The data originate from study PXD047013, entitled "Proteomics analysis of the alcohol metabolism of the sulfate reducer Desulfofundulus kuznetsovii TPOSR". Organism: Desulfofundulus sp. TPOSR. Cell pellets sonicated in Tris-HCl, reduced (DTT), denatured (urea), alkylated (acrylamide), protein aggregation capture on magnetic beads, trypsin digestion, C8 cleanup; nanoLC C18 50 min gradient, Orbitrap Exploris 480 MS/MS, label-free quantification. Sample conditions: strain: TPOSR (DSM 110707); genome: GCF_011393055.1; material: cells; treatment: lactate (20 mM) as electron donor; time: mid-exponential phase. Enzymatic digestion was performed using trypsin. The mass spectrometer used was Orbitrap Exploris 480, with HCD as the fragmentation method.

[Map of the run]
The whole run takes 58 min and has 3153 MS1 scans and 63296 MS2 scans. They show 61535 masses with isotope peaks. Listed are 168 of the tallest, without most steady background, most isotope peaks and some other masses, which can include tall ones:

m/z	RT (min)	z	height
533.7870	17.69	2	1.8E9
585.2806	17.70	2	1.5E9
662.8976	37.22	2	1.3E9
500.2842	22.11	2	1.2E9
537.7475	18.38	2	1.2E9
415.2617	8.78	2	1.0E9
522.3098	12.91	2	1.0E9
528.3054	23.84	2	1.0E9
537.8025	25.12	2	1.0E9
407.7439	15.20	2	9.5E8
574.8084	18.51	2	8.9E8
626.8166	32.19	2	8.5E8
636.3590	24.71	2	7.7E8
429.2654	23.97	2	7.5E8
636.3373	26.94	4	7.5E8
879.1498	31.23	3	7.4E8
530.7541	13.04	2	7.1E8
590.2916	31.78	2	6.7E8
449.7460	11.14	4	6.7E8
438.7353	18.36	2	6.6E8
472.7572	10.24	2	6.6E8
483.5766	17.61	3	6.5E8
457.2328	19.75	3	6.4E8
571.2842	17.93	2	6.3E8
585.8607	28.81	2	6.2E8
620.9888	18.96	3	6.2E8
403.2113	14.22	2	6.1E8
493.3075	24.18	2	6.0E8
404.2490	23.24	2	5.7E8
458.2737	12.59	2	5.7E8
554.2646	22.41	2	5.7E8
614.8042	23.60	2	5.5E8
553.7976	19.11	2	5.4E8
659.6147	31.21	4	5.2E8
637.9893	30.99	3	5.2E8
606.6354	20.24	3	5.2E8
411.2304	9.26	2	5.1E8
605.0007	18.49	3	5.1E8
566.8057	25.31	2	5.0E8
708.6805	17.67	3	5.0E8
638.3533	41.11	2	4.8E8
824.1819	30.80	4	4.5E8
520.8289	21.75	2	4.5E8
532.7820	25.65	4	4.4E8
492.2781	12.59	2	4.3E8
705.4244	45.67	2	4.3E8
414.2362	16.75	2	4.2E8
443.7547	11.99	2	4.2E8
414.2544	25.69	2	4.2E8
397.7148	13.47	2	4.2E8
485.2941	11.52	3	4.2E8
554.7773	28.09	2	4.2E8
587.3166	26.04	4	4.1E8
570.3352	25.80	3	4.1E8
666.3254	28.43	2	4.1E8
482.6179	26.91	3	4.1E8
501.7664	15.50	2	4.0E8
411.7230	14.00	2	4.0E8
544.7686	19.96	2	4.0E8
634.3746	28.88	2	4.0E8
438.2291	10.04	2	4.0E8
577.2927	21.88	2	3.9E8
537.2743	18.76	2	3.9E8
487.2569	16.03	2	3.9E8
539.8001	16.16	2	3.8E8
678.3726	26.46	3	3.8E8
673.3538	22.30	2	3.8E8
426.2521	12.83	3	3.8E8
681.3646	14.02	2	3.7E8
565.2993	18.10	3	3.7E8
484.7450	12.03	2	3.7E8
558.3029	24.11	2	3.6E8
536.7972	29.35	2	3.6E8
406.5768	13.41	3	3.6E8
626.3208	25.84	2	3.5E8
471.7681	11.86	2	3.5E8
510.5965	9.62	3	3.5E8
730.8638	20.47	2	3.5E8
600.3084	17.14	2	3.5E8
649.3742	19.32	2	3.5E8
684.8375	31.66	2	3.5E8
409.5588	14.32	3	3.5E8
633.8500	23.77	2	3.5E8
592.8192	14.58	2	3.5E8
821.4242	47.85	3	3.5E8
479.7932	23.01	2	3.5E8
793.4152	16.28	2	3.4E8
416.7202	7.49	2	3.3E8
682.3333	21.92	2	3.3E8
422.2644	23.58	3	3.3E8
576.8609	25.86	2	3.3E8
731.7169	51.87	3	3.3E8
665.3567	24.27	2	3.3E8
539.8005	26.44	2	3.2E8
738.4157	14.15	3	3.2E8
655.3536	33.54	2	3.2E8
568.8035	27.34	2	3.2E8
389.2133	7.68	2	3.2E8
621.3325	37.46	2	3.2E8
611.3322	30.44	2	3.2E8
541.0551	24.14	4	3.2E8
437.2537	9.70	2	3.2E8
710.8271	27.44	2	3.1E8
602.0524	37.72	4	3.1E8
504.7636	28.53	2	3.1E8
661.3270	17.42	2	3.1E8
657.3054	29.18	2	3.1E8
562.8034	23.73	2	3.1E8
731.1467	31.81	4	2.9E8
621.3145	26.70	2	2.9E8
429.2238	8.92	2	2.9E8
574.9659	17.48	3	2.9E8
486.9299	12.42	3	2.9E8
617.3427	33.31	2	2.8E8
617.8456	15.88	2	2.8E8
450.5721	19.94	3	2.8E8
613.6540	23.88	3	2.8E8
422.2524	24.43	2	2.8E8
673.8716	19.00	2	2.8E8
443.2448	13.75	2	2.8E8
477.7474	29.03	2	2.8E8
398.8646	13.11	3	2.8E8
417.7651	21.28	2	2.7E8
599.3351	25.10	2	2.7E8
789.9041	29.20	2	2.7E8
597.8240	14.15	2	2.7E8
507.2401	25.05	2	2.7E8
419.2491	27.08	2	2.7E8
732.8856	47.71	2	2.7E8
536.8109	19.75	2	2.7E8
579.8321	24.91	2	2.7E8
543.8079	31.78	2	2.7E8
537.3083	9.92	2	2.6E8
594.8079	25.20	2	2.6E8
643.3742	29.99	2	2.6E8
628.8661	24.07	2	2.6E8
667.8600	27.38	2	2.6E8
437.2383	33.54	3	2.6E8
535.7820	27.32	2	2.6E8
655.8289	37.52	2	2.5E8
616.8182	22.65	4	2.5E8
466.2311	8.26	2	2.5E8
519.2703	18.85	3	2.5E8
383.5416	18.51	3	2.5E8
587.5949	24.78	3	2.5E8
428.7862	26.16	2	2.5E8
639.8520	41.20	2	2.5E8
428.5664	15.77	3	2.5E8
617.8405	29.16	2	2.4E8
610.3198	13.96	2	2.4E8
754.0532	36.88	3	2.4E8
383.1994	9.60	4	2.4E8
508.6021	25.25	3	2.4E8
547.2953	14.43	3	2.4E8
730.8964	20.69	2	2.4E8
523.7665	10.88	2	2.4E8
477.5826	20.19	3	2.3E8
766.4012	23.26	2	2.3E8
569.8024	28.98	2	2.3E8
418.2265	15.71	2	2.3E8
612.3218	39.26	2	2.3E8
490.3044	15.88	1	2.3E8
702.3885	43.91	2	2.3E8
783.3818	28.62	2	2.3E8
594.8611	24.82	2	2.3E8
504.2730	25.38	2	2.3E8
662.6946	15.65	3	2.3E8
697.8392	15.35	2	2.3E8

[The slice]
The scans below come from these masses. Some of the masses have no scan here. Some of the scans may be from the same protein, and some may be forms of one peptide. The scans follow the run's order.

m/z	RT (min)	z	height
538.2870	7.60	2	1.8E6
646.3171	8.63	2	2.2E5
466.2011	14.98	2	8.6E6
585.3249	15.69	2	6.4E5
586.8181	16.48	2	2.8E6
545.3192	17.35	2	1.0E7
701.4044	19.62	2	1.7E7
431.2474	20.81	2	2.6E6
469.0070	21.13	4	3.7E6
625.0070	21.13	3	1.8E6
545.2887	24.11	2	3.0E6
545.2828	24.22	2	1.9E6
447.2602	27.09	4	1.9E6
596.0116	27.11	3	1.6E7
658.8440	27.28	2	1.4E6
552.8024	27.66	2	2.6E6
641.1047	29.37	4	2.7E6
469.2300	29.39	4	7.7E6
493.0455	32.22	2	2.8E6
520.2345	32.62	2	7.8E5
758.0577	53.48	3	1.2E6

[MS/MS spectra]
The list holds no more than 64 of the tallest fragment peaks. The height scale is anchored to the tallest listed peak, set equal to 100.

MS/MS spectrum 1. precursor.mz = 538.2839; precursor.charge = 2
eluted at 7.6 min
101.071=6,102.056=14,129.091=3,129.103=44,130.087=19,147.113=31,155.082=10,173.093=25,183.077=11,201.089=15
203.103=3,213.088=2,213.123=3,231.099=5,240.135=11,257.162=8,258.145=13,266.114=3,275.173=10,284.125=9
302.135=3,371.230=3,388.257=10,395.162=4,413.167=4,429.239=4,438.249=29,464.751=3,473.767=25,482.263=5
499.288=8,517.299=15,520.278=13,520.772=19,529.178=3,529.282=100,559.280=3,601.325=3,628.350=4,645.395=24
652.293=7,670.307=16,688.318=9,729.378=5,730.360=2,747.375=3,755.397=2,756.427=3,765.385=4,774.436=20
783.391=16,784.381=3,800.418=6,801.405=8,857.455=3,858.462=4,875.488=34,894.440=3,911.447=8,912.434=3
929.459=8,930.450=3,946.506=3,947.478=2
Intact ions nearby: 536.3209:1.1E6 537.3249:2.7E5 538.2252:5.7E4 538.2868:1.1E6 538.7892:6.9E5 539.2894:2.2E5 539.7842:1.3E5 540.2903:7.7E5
Proposed peptide: EATEKELQK
Certainty: strong, 90%
Ion assignments:
Q immonium 101.071
a1 102.056
y1-H2O 129.103
y1-NH3 130.087
y1 147.113
a2 173.093
b2-H2O 183.077
b2 201.089
internal TE-CO 203.103
internal TE-H2O 213.088
internal TE 231.099
y2-H2O 257.162
y2-NH3 258.145
y2 275.173
b3-H2O 284.125
b3 302.135
y3-NH3 371.230
y3 388.257
b4-H2O 413.167
y7-H2O++ 429.239
y7++ 438.249
y8++ 473.767
y4-H2O 499.288
y4 517.299
p-H2O++ 529.282
b5 559.280
y5 645.395
b6-H2O 670.307
b6 688.318
y6-H2O 756.427
y6 774.436
b7-H2O 783.391
b7-NH3 784.381
b7 801.405
y7-NH3 858.462
y7 875.488
b8-H2O 911.447
b8-NH3 912.434
b8 929.459

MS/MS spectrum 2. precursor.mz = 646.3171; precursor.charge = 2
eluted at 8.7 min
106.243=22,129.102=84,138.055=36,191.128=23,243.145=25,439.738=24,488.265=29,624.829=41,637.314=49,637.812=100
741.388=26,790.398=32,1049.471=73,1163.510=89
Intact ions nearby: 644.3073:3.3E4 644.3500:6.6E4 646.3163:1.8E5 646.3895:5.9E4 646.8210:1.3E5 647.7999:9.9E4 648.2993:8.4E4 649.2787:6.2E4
Proposed peptide: KNSGDSLNEATR
Certainty: strong, 90%
Ion assignments:
b2 243.145
p-H2O++ 637.314
p-NH3++ 637.812
y7 790.398
y10 1049.471
y11 1163.510

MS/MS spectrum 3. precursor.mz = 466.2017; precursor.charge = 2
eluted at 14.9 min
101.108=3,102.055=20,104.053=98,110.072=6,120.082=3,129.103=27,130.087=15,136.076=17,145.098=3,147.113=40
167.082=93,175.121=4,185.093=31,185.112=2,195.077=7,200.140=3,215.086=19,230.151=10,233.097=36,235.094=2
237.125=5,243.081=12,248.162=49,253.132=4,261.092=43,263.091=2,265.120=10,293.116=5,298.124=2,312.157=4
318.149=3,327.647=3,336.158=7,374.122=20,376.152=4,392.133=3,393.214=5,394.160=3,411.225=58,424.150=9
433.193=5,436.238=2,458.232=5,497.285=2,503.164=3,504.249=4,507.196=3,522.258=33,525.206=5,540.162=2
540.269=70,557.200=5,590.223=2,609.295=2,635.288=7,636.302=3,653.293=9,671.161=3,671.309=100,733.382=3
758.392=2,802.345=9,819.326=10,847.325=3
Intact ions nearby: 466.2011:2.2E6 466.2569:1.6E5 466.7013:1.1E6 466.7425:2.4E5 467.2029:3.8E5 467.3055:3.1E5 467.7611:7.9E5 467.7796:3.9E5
Proposed peptide: EMMEYTK
Certainty: very strong, 99%
Ion assignments:
K immonium 101.108
a1 102.055
M immonium 104.053
y1-H2O 129.103
y1-NH3 130.087
Y immonium 136.076
y1 147.113
y2-H2O 230.151
a2 233.097
internal MM-CO 235.094
internal YT-CO 237.125
b2-H2O 243.081
y2 248.162
b2 261.092
internal MM 263.091
internal YT 265.120
internal EY 293.116
y5-NH3++ 327.647
y5++ 336.158
b3-H2O 374.122
internal EYT-H2O 376.152
b3 392.133
y3-H2O 393.214
internal EYT 394.160
y3 411.225
b4-H2O 503.164
y4-H2O 522.258
internal MEYT 525.206
y4 540.269
y5-H2O 653.293
y5 671.309
y6 802.345

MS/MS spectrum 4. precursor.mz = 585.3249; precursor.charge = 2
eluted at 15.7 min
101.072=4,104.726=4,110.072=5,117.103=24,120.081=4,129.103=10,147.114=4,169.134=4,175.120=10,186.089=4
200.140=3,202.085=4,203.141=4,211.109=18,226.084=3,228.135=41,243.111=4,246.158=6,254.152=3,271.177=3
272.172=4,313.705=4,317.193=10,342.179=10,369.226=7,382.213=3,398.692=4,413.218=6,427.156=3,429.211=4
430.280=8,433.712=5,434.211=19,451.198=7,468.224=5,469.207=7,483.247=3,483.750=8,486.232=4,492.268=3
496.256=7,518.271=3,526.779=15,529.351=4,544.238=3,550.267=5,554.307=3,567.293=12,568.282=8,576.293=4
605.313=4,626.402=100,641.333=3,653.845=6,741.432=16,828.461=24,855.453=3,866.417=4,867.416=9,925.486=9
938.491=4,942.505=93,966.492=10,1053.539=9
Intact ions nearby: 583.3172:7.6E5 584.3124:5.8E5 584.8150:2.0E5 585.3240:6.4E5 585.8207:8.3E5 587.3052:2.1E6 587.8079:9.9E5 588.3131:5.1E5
Proposed peptide: VQNSDPVLAAR
Certainty: strong, 90%
Ion assignments:
Q immonium 101.072
y1 175.120
a2 200.140
internal NS 202.085
b2-NH3 211.109
b2 228.135
internal QN 243.111
y2 246.158
y6++ 313.705
y3 317.193
b3 342.179
b4 429.211
y4 430.280
y10-H2O++ 526.779
y5 529.351
b5 544.238
y6 626.402
y7 741.432
y8 828.461
y9-NH3 925.486
y9 942.505
y10-NH3 1053.539

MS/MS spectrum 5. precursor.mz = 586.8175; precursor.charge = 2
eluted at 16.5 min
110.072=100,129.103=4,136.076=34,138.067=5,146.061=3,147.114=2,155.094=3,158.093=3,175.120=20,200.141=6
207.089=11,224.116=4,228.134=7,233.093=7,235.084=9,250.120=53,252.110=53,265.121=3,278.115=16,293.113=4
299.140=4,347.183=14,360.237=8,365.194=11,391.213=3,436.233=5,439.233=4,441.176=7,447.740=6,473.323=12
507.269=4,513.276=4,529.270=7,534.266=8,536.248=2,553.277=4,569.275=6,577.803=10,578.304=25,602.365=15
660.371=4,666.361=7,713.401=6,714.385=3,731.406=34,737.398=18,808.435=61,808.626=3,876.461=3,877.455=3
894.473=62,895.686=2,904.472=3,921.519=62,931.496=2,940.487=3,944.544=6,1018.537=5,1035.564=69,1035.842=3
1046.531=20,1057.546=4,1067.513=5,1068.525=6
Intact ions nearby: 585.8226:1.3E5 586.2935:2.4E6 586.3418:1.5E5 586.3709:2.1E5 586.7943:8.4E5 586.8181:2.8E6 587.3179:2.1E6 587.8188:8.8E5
Proposed peptide: HNIAALNTYR
Certainty: very strong, 99%
Ion assignments:
H immonium 110.072
Y immonium 136.076
y1-NH3 158.093
y1 175.120
internal NI-CO 200.141
a2 224.116
internal NI 228.134
b2-NH3 235.084
b2 252.110
internal TY 265.121
b3-H2O 347.183
b3 365.194
b4 436.233
y3 439.233
b5 507.269
y4-NH3 536.248
y4 553.277
p-H2O++ 577.803
p-NH3++ 578.304
y5 666.361
y6 737.398
y7 808.435
y8 921.519
y9-NH3 1018.537
y9 1035.564

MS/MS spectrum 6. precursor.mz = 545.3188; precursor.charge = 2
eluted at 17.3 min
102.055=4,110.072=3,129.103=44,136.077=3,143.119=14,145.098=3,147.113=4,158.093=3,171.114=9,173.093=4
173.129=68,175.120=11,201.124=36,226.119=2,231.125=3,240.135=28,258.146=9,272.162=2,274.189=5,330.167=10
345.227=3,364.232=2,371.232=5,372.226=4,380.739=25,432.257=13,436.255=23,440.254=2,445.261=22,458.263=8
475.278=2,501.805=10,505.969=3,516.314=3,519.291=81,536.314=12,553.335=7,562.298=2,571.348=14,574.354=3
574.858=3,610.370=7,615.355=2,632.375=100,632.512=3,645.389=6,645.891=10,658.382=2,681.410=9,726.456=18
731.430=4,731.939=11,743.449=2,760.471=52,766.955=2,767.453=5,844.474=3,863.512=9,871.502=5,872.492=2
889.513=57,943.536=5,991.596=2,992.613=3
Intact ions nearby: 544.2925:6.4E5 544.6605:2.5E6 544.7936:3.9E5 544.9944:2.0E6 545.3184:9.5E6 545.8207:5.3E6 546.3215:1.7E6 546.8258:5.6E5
Proposed peptide: SLEKLSSGLR
Certainty: very strong, 99%
Ion assignments:
E immonium 102.055
y1-NH3 158.093
a2 173.129
y1 175.120
b2 201.124
internal EK-H2O 240.135
internal EK 258.146
b3 330.167
y3 345.227
internal LEK 371.232
y7-NH3++ 372.226
y7++ 380.739
y4 432.257
y8-H2O++ 436.255
b4-H2O 440.254
y8++ 445.261
b4 458.263
y9++ 501.805
y5 519.291
p-H2O++ 536.314
b5-H2O 553.335
b5 571.348
y6 632.375
b6 658.382
y7-NH3 743.449
y7 760.471
y8-H2O 871.502
y8-NH3 872.492
y8 889.513
Likely also present: VATAAAGVKHPLLEVR [z=3] - b2 171.114, b3 272.162, y2 274.189, y4 516.314, y6 726.456, y7 863.512

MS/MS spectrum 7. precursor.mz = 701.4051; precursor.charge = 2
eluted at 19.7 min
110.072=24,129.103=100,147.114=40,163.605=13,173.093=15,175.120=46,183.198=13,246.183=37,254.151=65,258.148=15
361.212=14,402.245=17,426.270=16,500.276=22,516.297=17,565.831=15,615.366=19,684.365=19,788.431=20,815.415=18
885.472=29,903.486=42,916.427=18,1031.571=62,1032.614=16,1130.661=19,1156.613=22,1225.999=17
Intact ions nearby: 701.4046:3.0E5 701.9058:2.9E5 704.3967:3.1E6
Proposed peptide: ATVVKDSNLIDVK
Certainty: very strong, 99%
Ion assignments:
y1-H2O 129.103
y1 147.114
b2 173.093
y2 246.183
b3-H2O 254.151
y3 361.212
y9++ 516.297
y10++ 565.831
y11++ 615.366
b7-NH3 684.365
b8 815.415
y8-H2O 885.472
y8 903.486
y9 1031.571
y10 1130.661
b11 1156.613

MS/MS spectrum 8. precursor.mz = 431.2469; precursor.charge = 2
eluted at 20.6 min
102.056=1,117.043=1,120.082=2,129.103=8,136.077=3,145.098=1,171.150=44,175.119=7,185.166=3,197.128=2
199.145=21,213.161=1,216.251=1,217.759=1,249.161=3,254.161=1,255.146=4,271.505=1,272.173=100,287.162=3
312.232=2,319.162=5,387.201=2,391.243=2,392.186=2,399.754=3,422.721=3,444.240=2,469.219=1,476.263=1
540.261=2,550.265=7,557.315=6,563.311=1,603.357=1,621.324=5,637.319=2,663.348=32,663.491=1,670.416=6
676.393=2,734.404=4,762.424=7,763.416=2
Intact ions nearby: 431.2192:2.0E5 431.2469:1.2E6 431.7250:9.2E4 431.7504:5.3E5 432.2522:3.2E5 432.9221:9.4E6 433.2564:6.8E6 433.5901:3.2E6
Proposed peptide: VVLYDPR
Certainty: very strong, 99%
Ion assignments:
Y immonium 136.077
a2 171.150
y1 175.119
internal VL-CO 185.166
b2 199.145
internal VL 213.161
y2-H2O 254.161
y2-NH3 255.146
y2 272.173
b3 312.232
y3 387.201
internal LYD 392.186
y4 550.265
y5 663.348
y6 762.424

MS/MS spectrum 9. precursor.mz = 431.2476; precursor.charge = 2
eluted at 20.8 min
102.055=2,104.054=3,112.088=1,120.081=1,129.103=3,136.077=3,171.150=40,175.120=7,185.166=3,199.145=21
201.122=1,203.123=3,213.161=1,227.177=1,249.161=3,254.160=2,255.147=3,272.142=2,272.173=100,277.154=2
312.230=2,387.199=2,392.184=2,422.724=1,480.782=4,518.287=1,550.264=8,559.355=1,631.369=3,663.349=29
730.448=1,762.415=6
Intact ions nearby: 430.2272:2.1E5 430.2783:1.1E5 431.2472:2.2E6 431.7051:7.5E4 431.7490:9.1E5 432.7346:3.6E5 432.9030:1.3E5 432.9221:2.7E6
The same precursor as scan 8 and at about the same time. Shared peaks include that scan's b2, b3, y1, y2, y3, y4, y5 and y6.
Proposed peptide: VVLYDPR
Certainty: very strong, 99%
Ion assignments:
R-NH3 immonium 112.088
Y immonium 136.077
a2 171.150
y1 175.120
internal VL-CO 185.166
b2 199.145
internal VL 213.161
internal LY-CO 249.161
y2-H2O 254.160
y2-NH3 255.147
y2 272.173
internal LY 277.154
b3 312.230
y3 387.199
internal LYD 392.184
y4 550.264
y5 663.349
y6 762.415

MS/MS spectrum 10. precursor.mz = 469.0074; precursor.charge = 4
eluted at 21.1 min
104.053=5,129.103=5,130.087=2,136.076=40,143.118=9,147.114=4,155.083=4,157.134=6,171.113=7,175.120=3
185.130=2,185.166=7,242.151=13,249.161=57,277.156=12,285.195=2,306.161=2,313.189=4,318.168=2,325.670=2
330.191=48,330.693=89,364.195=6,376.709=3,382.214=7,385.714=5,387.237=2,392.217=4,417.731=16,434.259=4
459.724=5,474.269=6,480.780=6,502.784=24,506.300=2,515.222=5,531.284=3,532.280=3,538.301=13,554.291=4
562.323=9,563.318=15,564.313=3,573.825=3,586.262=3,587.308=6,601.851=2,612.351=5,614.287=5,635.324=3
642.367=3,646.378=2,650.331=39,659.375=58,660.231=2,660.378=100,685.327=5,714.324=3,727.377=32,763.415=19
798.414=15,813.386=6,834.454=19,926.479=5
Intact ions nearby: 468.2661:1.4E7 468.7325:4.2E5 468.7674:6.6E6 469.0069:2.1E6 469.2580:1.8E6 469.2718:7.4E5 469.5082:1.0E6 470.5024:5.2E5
Proposed peptide: IVRAGDDAAGLAISEKMR
Certainty: very strong, 99%
Ion assignments:
M immonium 104.053
y1 175.120
a2 185.166
internal AGL 242.151
b5++ 249.161
y2 306.161
internal AAGL 313.189
y5++ 325.670
b7++ 364.195
y6++ 382.214
y7++ 417.731
y3 434.259
y8++ 474.269
y9++ 502.784
y10++ 538.301
y16+++ 554.291
y11++ 573.825
y17+++ 587.308
b6 612.351
y5 650.331
b7 727.377
y6 763.415
b8 798.414
y7 834.454
b10 926.479

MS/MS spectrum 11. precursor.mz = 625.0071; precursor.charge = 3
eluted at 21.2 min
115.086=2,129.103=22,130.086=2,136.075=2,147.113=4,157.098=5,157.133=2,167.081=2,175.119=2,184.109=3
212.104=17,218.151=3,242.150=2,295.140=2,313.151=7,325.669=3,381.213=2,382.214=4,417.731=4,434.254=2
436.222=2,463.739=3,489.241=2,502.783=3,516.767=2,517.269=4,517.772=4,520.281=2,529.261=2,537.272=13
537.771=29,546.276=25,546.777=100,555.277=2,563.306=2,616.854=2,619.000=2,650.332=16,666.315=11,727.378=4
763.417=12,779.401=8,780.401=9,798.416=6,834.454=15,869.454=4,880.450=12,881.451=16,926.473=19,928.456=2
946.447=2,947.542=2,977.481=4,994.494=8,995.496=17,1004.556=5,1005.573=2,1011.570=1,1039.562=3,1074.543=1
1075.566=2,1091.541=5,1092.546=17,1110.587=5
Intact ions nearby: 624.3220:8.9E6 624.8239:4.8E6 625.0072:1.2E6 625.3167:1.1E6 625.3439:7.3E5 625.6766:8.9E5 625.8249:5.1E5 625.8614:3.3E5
Same neutral mass as scan 10, in a different charge state and at about the same time. Shared peaks include scan 10's y3, y5, y5++, y6, y6++, y7, y7++ and y9++.
Proposed peptide: IVRAGDDAAGLAISEKMR
Certainty: very strong, 99%
Ion assignments:
y1 175.119
internal AGL 242.150
y5++ 325.669
y6++ 382.214
y7++ 417.731
y3 434.254
b10++ 463.739
y9++ 502.783
b11++ 520.281
y4-NH3 546.276
y4 563.306
p-H2O+++ 619.000
y5 650.332
b7 727.378
y6 763.417
b8-H2O 780.401
b8 798.416
y7 834.454
b9 869.454
y17++ 880.450
b10 926.473
y8 947.542
y9 1004.556
b11 1039.562
b12 1110.587
Likely also present: GVPNTLETSMAK [z=2] - y1 147.113, b2 157.098, y2 218.151, y4 436.222, y5 537.272, y6 666.315, y7 779.401, y9 994.494, y10 1091.541

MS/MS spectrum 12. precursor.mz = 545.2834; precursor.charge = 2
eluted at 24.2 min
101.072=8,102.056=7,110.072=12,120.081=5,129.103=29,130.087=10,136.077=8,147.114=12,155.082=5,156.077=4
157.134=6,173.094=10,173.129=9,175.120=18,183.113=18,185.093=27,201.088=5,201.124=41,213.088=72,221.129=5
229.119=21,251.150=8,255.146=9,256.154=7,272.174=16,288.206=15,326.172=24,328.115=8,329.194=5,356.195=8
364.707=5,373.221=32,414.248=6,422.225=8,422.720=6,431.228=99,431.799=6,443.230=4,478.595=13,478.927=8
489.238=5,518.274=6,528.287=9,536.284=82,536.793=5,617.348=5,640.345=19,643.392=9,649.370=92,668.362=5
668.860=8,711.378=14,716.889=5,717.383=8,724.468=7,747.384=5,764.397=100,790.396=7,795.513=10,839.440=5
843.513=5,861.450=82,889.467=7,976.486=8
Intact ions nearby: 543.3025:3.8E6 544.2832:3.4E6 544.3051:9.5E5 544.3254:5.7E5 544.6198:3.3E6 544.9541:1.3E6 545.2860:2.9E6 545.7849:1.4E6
Proposed peptide: LDPDLYTPR
Certainty: very strong, 99%
Ion assignments:
Y immonium 136.077
y1 175.120
internal DP-CO 185.093
a2 201.124
internal DP 213.088
b2 229.119
y2-NH3 255.146
y2 272.174
b3 326.172
internal DPD 328.115
y3-NH3 356.195
y3 373.221
y7-H2O++ 422.225
y7-NH3++ 422.720
y7++ 431.228
internal PDLY 489.238
y4-H2O 518.274
y4 536.284
y5 649.370
y6 764.397
y7 861.450
y8 976.486

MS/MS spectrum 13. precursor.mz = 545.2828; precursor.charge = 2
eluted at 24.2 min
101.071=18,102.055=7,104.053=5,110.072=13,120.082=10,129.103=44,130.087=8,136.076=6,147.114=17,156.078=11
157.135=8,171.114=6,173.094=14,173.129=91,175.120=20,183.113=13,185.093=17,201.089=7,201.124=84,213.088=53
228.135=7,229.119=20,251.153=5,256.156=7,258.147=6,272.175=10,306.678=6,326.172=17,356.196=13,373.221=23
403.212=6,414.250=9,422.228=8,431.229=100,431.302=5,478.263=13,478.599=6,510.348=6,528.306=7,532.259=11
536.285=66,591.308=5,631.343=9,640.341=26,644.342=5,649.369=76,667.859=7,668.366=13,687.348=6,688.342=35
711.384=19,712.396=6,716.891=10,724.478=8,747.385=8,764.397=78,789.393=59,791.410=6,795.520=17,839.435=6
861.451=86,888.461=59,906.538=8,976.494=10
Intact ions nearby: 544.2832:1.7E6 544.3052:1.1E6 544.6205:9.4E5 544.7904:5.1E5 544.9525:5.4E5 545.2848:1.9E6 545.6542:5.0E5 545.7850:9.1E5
Same precursor as scan 12 and at about the same time. Shared peaks include scan 12's y1, y2, y3, y4, y5, y6, y7 and y7++.
Proposed peptide: LDPDLYTPR
Certainty: very strong, 99%
Ion assignments:
Y immonium 136.076
y1 175.120
internal DP-CO 185.093
a2 201.124
internal DP 213.088
b2 229.119
y2 272.175
b3 326.172
y3-NH3 356.196
y3 373.221
y7++ 431.229
y4 536.285
y5 649.369
y6 764.397
y7 861.451

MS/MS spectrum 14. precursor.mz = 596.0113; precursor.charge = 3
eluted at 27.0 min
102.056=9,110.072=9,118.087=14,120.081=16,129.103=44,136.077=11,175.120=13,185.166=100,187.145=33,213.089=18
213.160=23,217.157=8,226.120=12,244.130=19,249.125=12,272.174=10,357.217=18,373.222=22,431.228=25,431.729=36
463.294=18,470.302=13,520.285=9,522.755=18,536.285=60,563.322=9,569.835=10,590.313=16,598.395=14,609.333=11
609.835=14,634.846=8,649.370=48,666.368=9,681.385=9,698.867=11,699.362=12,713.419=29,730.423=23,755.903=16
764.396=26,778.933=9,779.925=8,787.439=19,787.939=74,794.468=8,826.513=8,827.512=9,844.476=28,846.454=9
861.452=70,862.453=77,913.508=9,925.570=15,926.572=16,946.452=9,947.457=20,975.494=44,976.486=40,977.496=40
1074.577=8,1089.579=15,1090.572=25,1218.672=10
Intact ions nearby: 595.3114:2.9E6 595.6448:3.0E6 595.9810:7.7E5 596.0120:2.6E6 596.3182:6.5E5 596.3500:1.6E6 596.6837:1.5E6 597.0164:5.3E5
Relative to scan 12, this peptide measures about 696.46 Da heavier. Recurring here: scan 12's y2, y3, y4, y5, y6, y7, y7++ and y8. Moved by the same mass: that scan's b2 to 925.570 (b8 here).
Proposed peptide: VIDKLKLDPDLYTPR
Certainty: very strong, 99%
Ion assignments:
Y immonium 136.077
y1 175.120
a2 185.166
b2 213.160
y2 272.174
internal IDK 357.217
y3 373.222
y7++ 431.228
b8++ 463.294
internal IDKL 470.302
y4 536.285
y10++ 609.333
y10++ M+1 609.835
y5 649.370
y6 764.396
y13-NH3++ 778.933
y13++ 787.439
y7 861.452
y7 M+1 862.453
b8 925.570
b8 M+1 926.572
y8 976.486
y8 M+1 977.496
y9 1089.579

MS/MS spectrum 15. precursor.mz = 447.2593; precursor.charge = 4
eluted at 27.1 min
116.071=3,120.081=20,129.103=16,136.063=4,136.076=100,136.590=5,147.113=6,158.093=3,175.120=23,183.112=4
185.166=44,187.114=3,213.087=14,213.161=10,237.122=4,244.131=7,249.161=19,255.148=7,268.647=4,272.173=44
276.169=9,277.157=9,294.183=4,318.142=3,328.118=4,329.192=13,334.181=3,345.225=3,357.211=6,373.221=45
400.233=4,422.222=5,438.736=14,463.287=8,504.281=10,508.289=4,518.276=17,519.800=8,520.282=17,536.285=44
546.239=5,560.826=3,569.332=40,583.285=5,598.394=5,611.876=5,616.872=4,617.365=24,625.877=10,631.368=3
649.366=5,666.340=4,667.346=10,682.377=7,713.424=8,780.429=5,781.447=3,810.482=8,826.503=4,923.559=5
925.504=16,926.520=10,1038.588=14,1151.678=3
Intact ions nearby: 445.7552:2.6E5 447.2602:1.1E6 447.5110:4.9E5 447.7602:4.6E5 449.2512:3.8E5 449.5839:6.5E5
The same neutral mass as scan 14, in a different charge state and at about the same time. Shared peaks include that scan's b2, b8++, y1, y2, y3, y4 and y5.
Proposed peptide: VIDKLKLDPDLYTPR
Certainty: very strong, 99%
Ion assignments:
Y immonium 136.076
y2++ 136.590
y1-NH3 158.093
y1 175.120
a2 185.166
y3++ 187.114
internal DP 213.087
b2 213.161
internal DK 244.131
internal LY-CO 249.161
y2-NH3 255.148
y4++ 268.647
y2 272.173
internal LY 277.157
internal DPD 328.118
y3 373.221
y7-H2O++ 422.222
b8++ 463.287
y4-H2O 518.276
y4 536.285
b10++ 569.332
b11-H2O++ 616.872
b11-NH3++ 617.365
b11++ 625.877
y5 649.366

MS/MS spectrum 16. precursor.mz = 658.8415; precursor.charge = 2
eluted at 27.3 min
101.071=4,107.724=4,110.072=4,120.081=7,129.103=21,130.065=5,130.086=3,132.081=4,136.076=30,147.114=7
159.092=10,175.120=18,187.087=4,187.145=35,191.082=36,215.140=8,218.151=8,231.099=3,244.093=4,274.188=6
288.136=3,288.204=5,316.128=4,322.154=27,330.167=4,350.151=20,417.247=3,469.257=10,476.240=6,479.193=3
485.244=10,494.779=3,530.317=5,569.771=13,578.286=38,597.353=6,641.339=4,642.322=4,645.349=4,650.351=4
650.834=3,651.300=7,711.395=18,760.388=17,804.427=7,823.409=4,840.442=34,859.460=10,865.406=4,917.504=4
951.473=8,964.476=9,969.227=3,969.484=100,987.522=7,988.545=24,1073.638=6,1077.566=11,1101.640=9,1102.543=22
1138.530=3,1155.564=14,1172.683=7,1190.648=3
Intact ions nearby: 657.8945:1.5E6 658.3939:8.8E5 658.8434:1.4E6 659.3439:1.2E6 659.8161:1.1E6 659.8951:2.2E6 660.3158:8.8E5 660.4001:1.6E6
Proposed peptide: TIDQVDDLEIR
Certainty: very strong, 99%
Ion assignments:
Q immonium 101.071
y1 175.120
a2 187.145
b2 215.140
y2 288.204
b3 330.167
y3 417.247
y6 760.388
y7 859.460
y8 987.522
y9 1102.543
Likely also present: YWEENKFFR [z=2] - b2 350.151, y3 469.257, b3 479.193, y4 597.353, y5 711.395, y6 840.442, y7 969.484, y8 1155.564

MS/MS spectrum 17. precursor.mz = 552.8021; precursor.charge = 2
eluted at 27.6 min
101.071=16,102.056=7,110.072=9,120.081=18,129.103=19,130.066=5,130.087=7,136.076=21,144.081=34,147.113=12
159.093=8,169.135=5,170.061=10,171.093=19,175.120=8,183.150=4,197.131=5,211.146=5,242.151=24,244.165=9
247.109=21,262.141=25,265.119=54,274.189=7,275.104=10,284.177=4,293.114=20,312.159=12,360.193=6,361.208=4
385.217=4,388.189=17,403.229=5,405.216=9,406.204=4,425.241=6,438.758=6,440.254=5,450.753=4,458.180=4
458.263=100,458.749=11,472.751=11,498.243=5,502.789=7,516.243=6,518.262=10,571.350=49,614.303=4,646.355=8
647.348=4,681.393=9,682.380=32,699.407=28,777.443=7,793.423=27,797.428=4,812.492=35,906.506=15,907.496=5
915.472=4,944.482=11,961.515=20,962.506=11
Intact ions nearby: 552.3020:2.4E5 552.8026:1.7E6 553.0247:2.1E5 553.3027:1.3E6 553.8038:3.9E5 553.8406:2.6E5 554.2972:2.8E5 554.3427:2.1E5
Proposed peptide: EYLQLIS[Dehydrated]EK
Certainty: weak, 55%
Next best: EYLQLISE[Dehydrated]K [very weak, 35%]
Too few site-determining ions to place the modification firmly.
Ion assignments for the first candidate:
Q immonium 101.071
a1 102.056
y1-H2O 129.103
y1-NH3 130.087
Y immonium 136.076
y1 147.113
internal LQ 242.151
a2 265.119
b2-H2O 275.104
b2 293.114
internal IS[Dehydrated]E 312.159
b3-H2O 388.189
internal YLQ 405.216
internal LIS[Dehydrated]E 425.241
y4-H2O 440.254
y4 458.263
b4-H2O 516.243
y5 571.350
b5 647.348
y6-H2O 681.393
y6-NH3 682.380
y6 699.407
y7 812.492

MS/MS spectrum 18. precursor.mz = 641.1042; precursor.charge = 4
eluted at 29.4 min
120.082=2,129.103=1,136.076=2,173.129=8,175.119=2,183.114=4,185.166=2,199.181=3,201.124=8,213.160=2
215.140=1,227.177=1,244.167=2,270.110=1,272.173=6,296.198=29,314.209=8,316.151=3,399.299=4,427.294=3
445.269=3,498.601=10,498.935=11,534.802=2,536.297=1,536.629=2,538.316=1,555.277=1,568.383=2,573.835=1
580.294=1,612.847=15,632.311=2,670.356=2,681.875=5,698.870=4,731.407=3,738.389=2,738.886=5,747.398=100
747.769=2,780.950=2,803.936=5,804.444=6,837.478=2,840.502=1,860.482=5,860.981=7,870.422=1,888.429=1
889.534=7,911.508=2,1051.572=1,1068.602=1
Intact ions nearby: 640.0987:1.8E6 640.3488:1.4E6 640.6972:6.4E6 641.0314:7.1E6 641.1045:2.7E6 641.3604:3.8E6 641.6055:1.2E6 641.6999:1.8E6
Proposed peptide: SIDLGDTSVIVVSEASVPSHPVKPK
Certainty: strong, 90%
Ion assignments:
y1-H2O 129.103
a2 173.129
b2-H2O 183.114
b2 201.124
y2 244.167
b3 316.151
y8++ 445.269
y10++ 538.316
y5 568.383
y11++ 573.835
y13++ 681.875
y14++ 731.407
y15++ 780.950
y16++ 837.478
b9-H2O 870.422
b9 888.429
y8 889.534

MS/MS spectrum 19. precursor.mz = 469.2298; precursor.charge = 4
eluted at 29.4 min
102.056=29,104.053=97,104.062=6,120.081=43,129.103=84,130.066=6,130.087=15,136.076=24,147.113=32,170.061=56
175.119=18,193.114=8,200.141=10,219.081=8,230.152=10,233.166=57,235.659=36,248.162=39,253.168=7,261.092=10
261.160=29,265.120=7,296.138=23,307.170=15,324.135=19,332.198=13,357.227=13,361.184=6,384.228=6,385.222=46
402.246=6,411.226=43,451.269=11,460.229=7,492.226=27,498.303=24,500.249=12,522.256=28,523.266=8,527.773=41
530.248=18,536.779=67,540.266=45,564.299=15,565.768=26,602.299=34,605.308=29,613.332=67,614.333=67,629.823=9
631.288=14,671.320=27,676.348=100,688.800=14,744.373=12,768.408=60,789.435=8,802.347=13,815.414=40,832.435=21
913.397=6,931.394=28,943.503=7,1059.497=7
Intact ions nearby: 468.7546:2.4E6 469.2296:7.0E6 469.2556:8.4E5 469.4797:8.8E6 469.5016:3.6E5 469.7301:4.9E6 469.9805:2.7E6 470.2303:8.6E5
Proposed peptide: not identified

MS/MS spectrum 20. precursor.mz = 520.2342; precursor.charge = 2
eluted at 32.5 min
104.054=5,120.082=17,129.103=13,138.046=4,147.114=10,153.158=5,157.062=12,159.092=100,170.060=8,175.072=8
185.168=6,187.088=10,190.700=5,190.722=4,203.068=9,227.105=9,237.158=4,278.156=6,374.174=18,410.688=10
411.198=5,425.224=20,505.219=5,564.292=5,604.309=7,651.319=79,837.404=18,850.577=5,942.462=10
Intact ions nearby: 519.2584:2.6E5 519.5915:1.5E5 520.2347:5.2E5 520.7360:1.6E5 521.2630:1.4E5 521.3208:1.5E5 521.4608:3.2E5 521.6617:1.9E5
Proposed peptide: SDWPEFMK
Certainty: very strong, 99%
Ion assignments:
M immonium 104.054
F immonium 120.082
y1-H2O 129.103
y1 147.114
W immonium 159.092
a2 175.072
b2 203.068
internal PE 227.105
y2 278.156
internal PEF 374.174
y6-NH3++ 410.688
y3 425.224
internal PEFM 505.219
y5 651.319
y6 837.404

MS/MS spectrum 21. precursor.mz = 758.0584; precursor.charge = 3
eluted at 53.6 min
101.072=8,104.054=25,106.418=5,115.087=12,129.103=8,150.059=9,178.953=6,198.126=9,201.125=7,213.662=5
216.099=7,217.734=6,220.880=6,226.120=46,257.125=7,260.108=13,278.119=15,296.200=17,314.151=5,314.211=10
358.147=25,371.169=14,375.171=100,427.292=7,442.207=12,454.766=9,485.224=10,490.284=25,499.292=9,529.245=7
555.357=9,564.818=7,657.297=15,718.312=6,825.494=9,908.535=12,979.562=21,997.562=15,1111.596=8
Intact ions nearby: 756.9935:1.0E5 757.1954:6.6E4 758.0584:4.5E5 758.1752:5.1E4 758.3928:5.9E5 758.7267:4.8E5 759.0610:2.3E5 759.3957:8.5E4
Proposed peptide: LSILQQAATAM[Oxidation]LAQANQQPQM
Certainty: strong, 90%
Ion assignments:
Q immonium 101.072
M immonium 104.054
y1 150.059
internal QP-CO 198.126
b2 201.125
internal QP 226.120
internal QQ 257.125
y2-H2O 260.108
y2 278.119
b3-H2O 296.200
internal QAN 314.151
b3 314.211
y3-NH3 358.147
internal NQQ 371.169
y3 375.171
b4 427.292
internal QANQ 442.207
y4-H2O 485.224
b5 555.357
b8 825.494
b9-H2O 908.535
b10-H2O 979.562
b10 997.562

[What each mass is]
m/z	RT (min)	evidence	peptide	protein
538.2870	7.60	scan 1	EATEKELQK	Uncharacterized protein involved in exopolysaccharide biosynthesis (A0A1M6LQ02)
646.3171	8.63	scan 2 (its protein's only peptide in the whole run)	KNSGDSLNEATR	FlgN protein (A0A1M6K426) (rests on one peptide)
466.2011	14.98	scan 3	EMMEYTK	Flagellin (A0A1M6K292)
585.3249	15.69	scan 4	VQNSDPVLAAR	Uncharacterized protein involved in exopolysaccharide biosynthesis (A0A1M6LQ02)
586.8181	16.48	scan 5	HNIAALNTYR	Flagellin (A0A1M6K292)
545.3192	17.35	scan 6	SLEKLSSGLR	Flagellin (A0A1M6K292)
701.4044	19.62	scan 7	ATVVKDSNLIDVK	Uncharacterized protein involved in exopolysaccharide biosynthesis (A0A1M6LQ02)
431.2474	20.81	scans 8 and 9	VVLYDPR	dTDP-4-dehydrorhamnose 3,5-epimerase (A0A6N7IN45)
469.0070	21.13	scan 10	IVRAGDDAAGLAISEKMR	Flagellin (A0A1M6K292)
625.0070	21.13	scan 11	IVRAGDDAAGLAISEKMR	Flagellin (A0A1M6K292)
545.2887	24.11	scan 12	LDPDLYTPR	Uncharacterized protein involved in exopolysaccharide biosynthesis (A0A1M6LQ02)
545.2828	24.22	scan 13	LDPDLYTPR	Uncharacterized protein involved in exopolysaccharide biosynthesis (A0A1M6LQ02)
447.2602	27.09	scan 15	VIDKLKLDPDLYTPR	Uncharacterized protein involved in exopolysaccharide biosynthesis (A0A1M6LQ02)
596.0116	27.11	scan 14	VIDKLKLDPDLYTPR	Uncharacterized protein involved in exopolysaccharide biosynthesis (A0A1M6LQ02)
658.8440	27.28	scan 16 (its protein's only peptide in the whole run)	TIDQVDDLEIR	Sensor protein DegS (A0A1M6AFF1) (rests on one peptide)
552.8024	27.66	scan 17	EYLQLIS[Dehydrated]EK (site uncertain)	Uncharacterized protein involved in exopolysaccharide biosynthesis (A0A1M6LQ02)
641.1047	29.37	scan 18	SIDLGDTSVIVVSEASVPSHPVKPK	Uncharacterized protein involved in exopolysaccharide biosynthesis (A0A1M6LQ02)
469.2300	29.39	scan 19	unlabelled	-
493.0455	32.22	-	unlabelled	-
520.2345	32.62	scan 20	SDWPEFMK	dTDP-4-dehydrorhamnose 3,5-epimerase (A0A6N7IN45)
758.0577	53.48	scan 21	LSILQQAATAM[Oxidation]LAQANQQPQM	Flagellin (A0A1M6K292)

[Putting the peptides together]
- Scans 1, 4, 7, 12, 13, 14, 15, 17 and 18: 7 peptides of Uncharacterized protein involved in exopolysaccharide biosynthesis (SAMN02745219_03211, A0A1M6LQ02, Desulfofundulus thermosubterraneus). These scans cover residues 116-130, 138-161, 169-177, 194-202 and 366-390 of its 453 residues.
- Scans 3, 5, 6, 10, 11 and 21: 5 peptides of Flagellin (SAMN02745219_02768, A0A1M6K292, Desulfofundulus thermosubterraneus). These scans cover residues 5-14, 26-53 and 366-393 of its 399 residues.
- Scans 8, 9 and 20: 2 peptides of dTDP-4-dehydrorhamnose 3,5-epimerase (GFC01_03820, A0A6N7IN45, Desulfofundulus thermobenzoicus). These scans cover residues 28-35 and 71-77 of its 153 residues.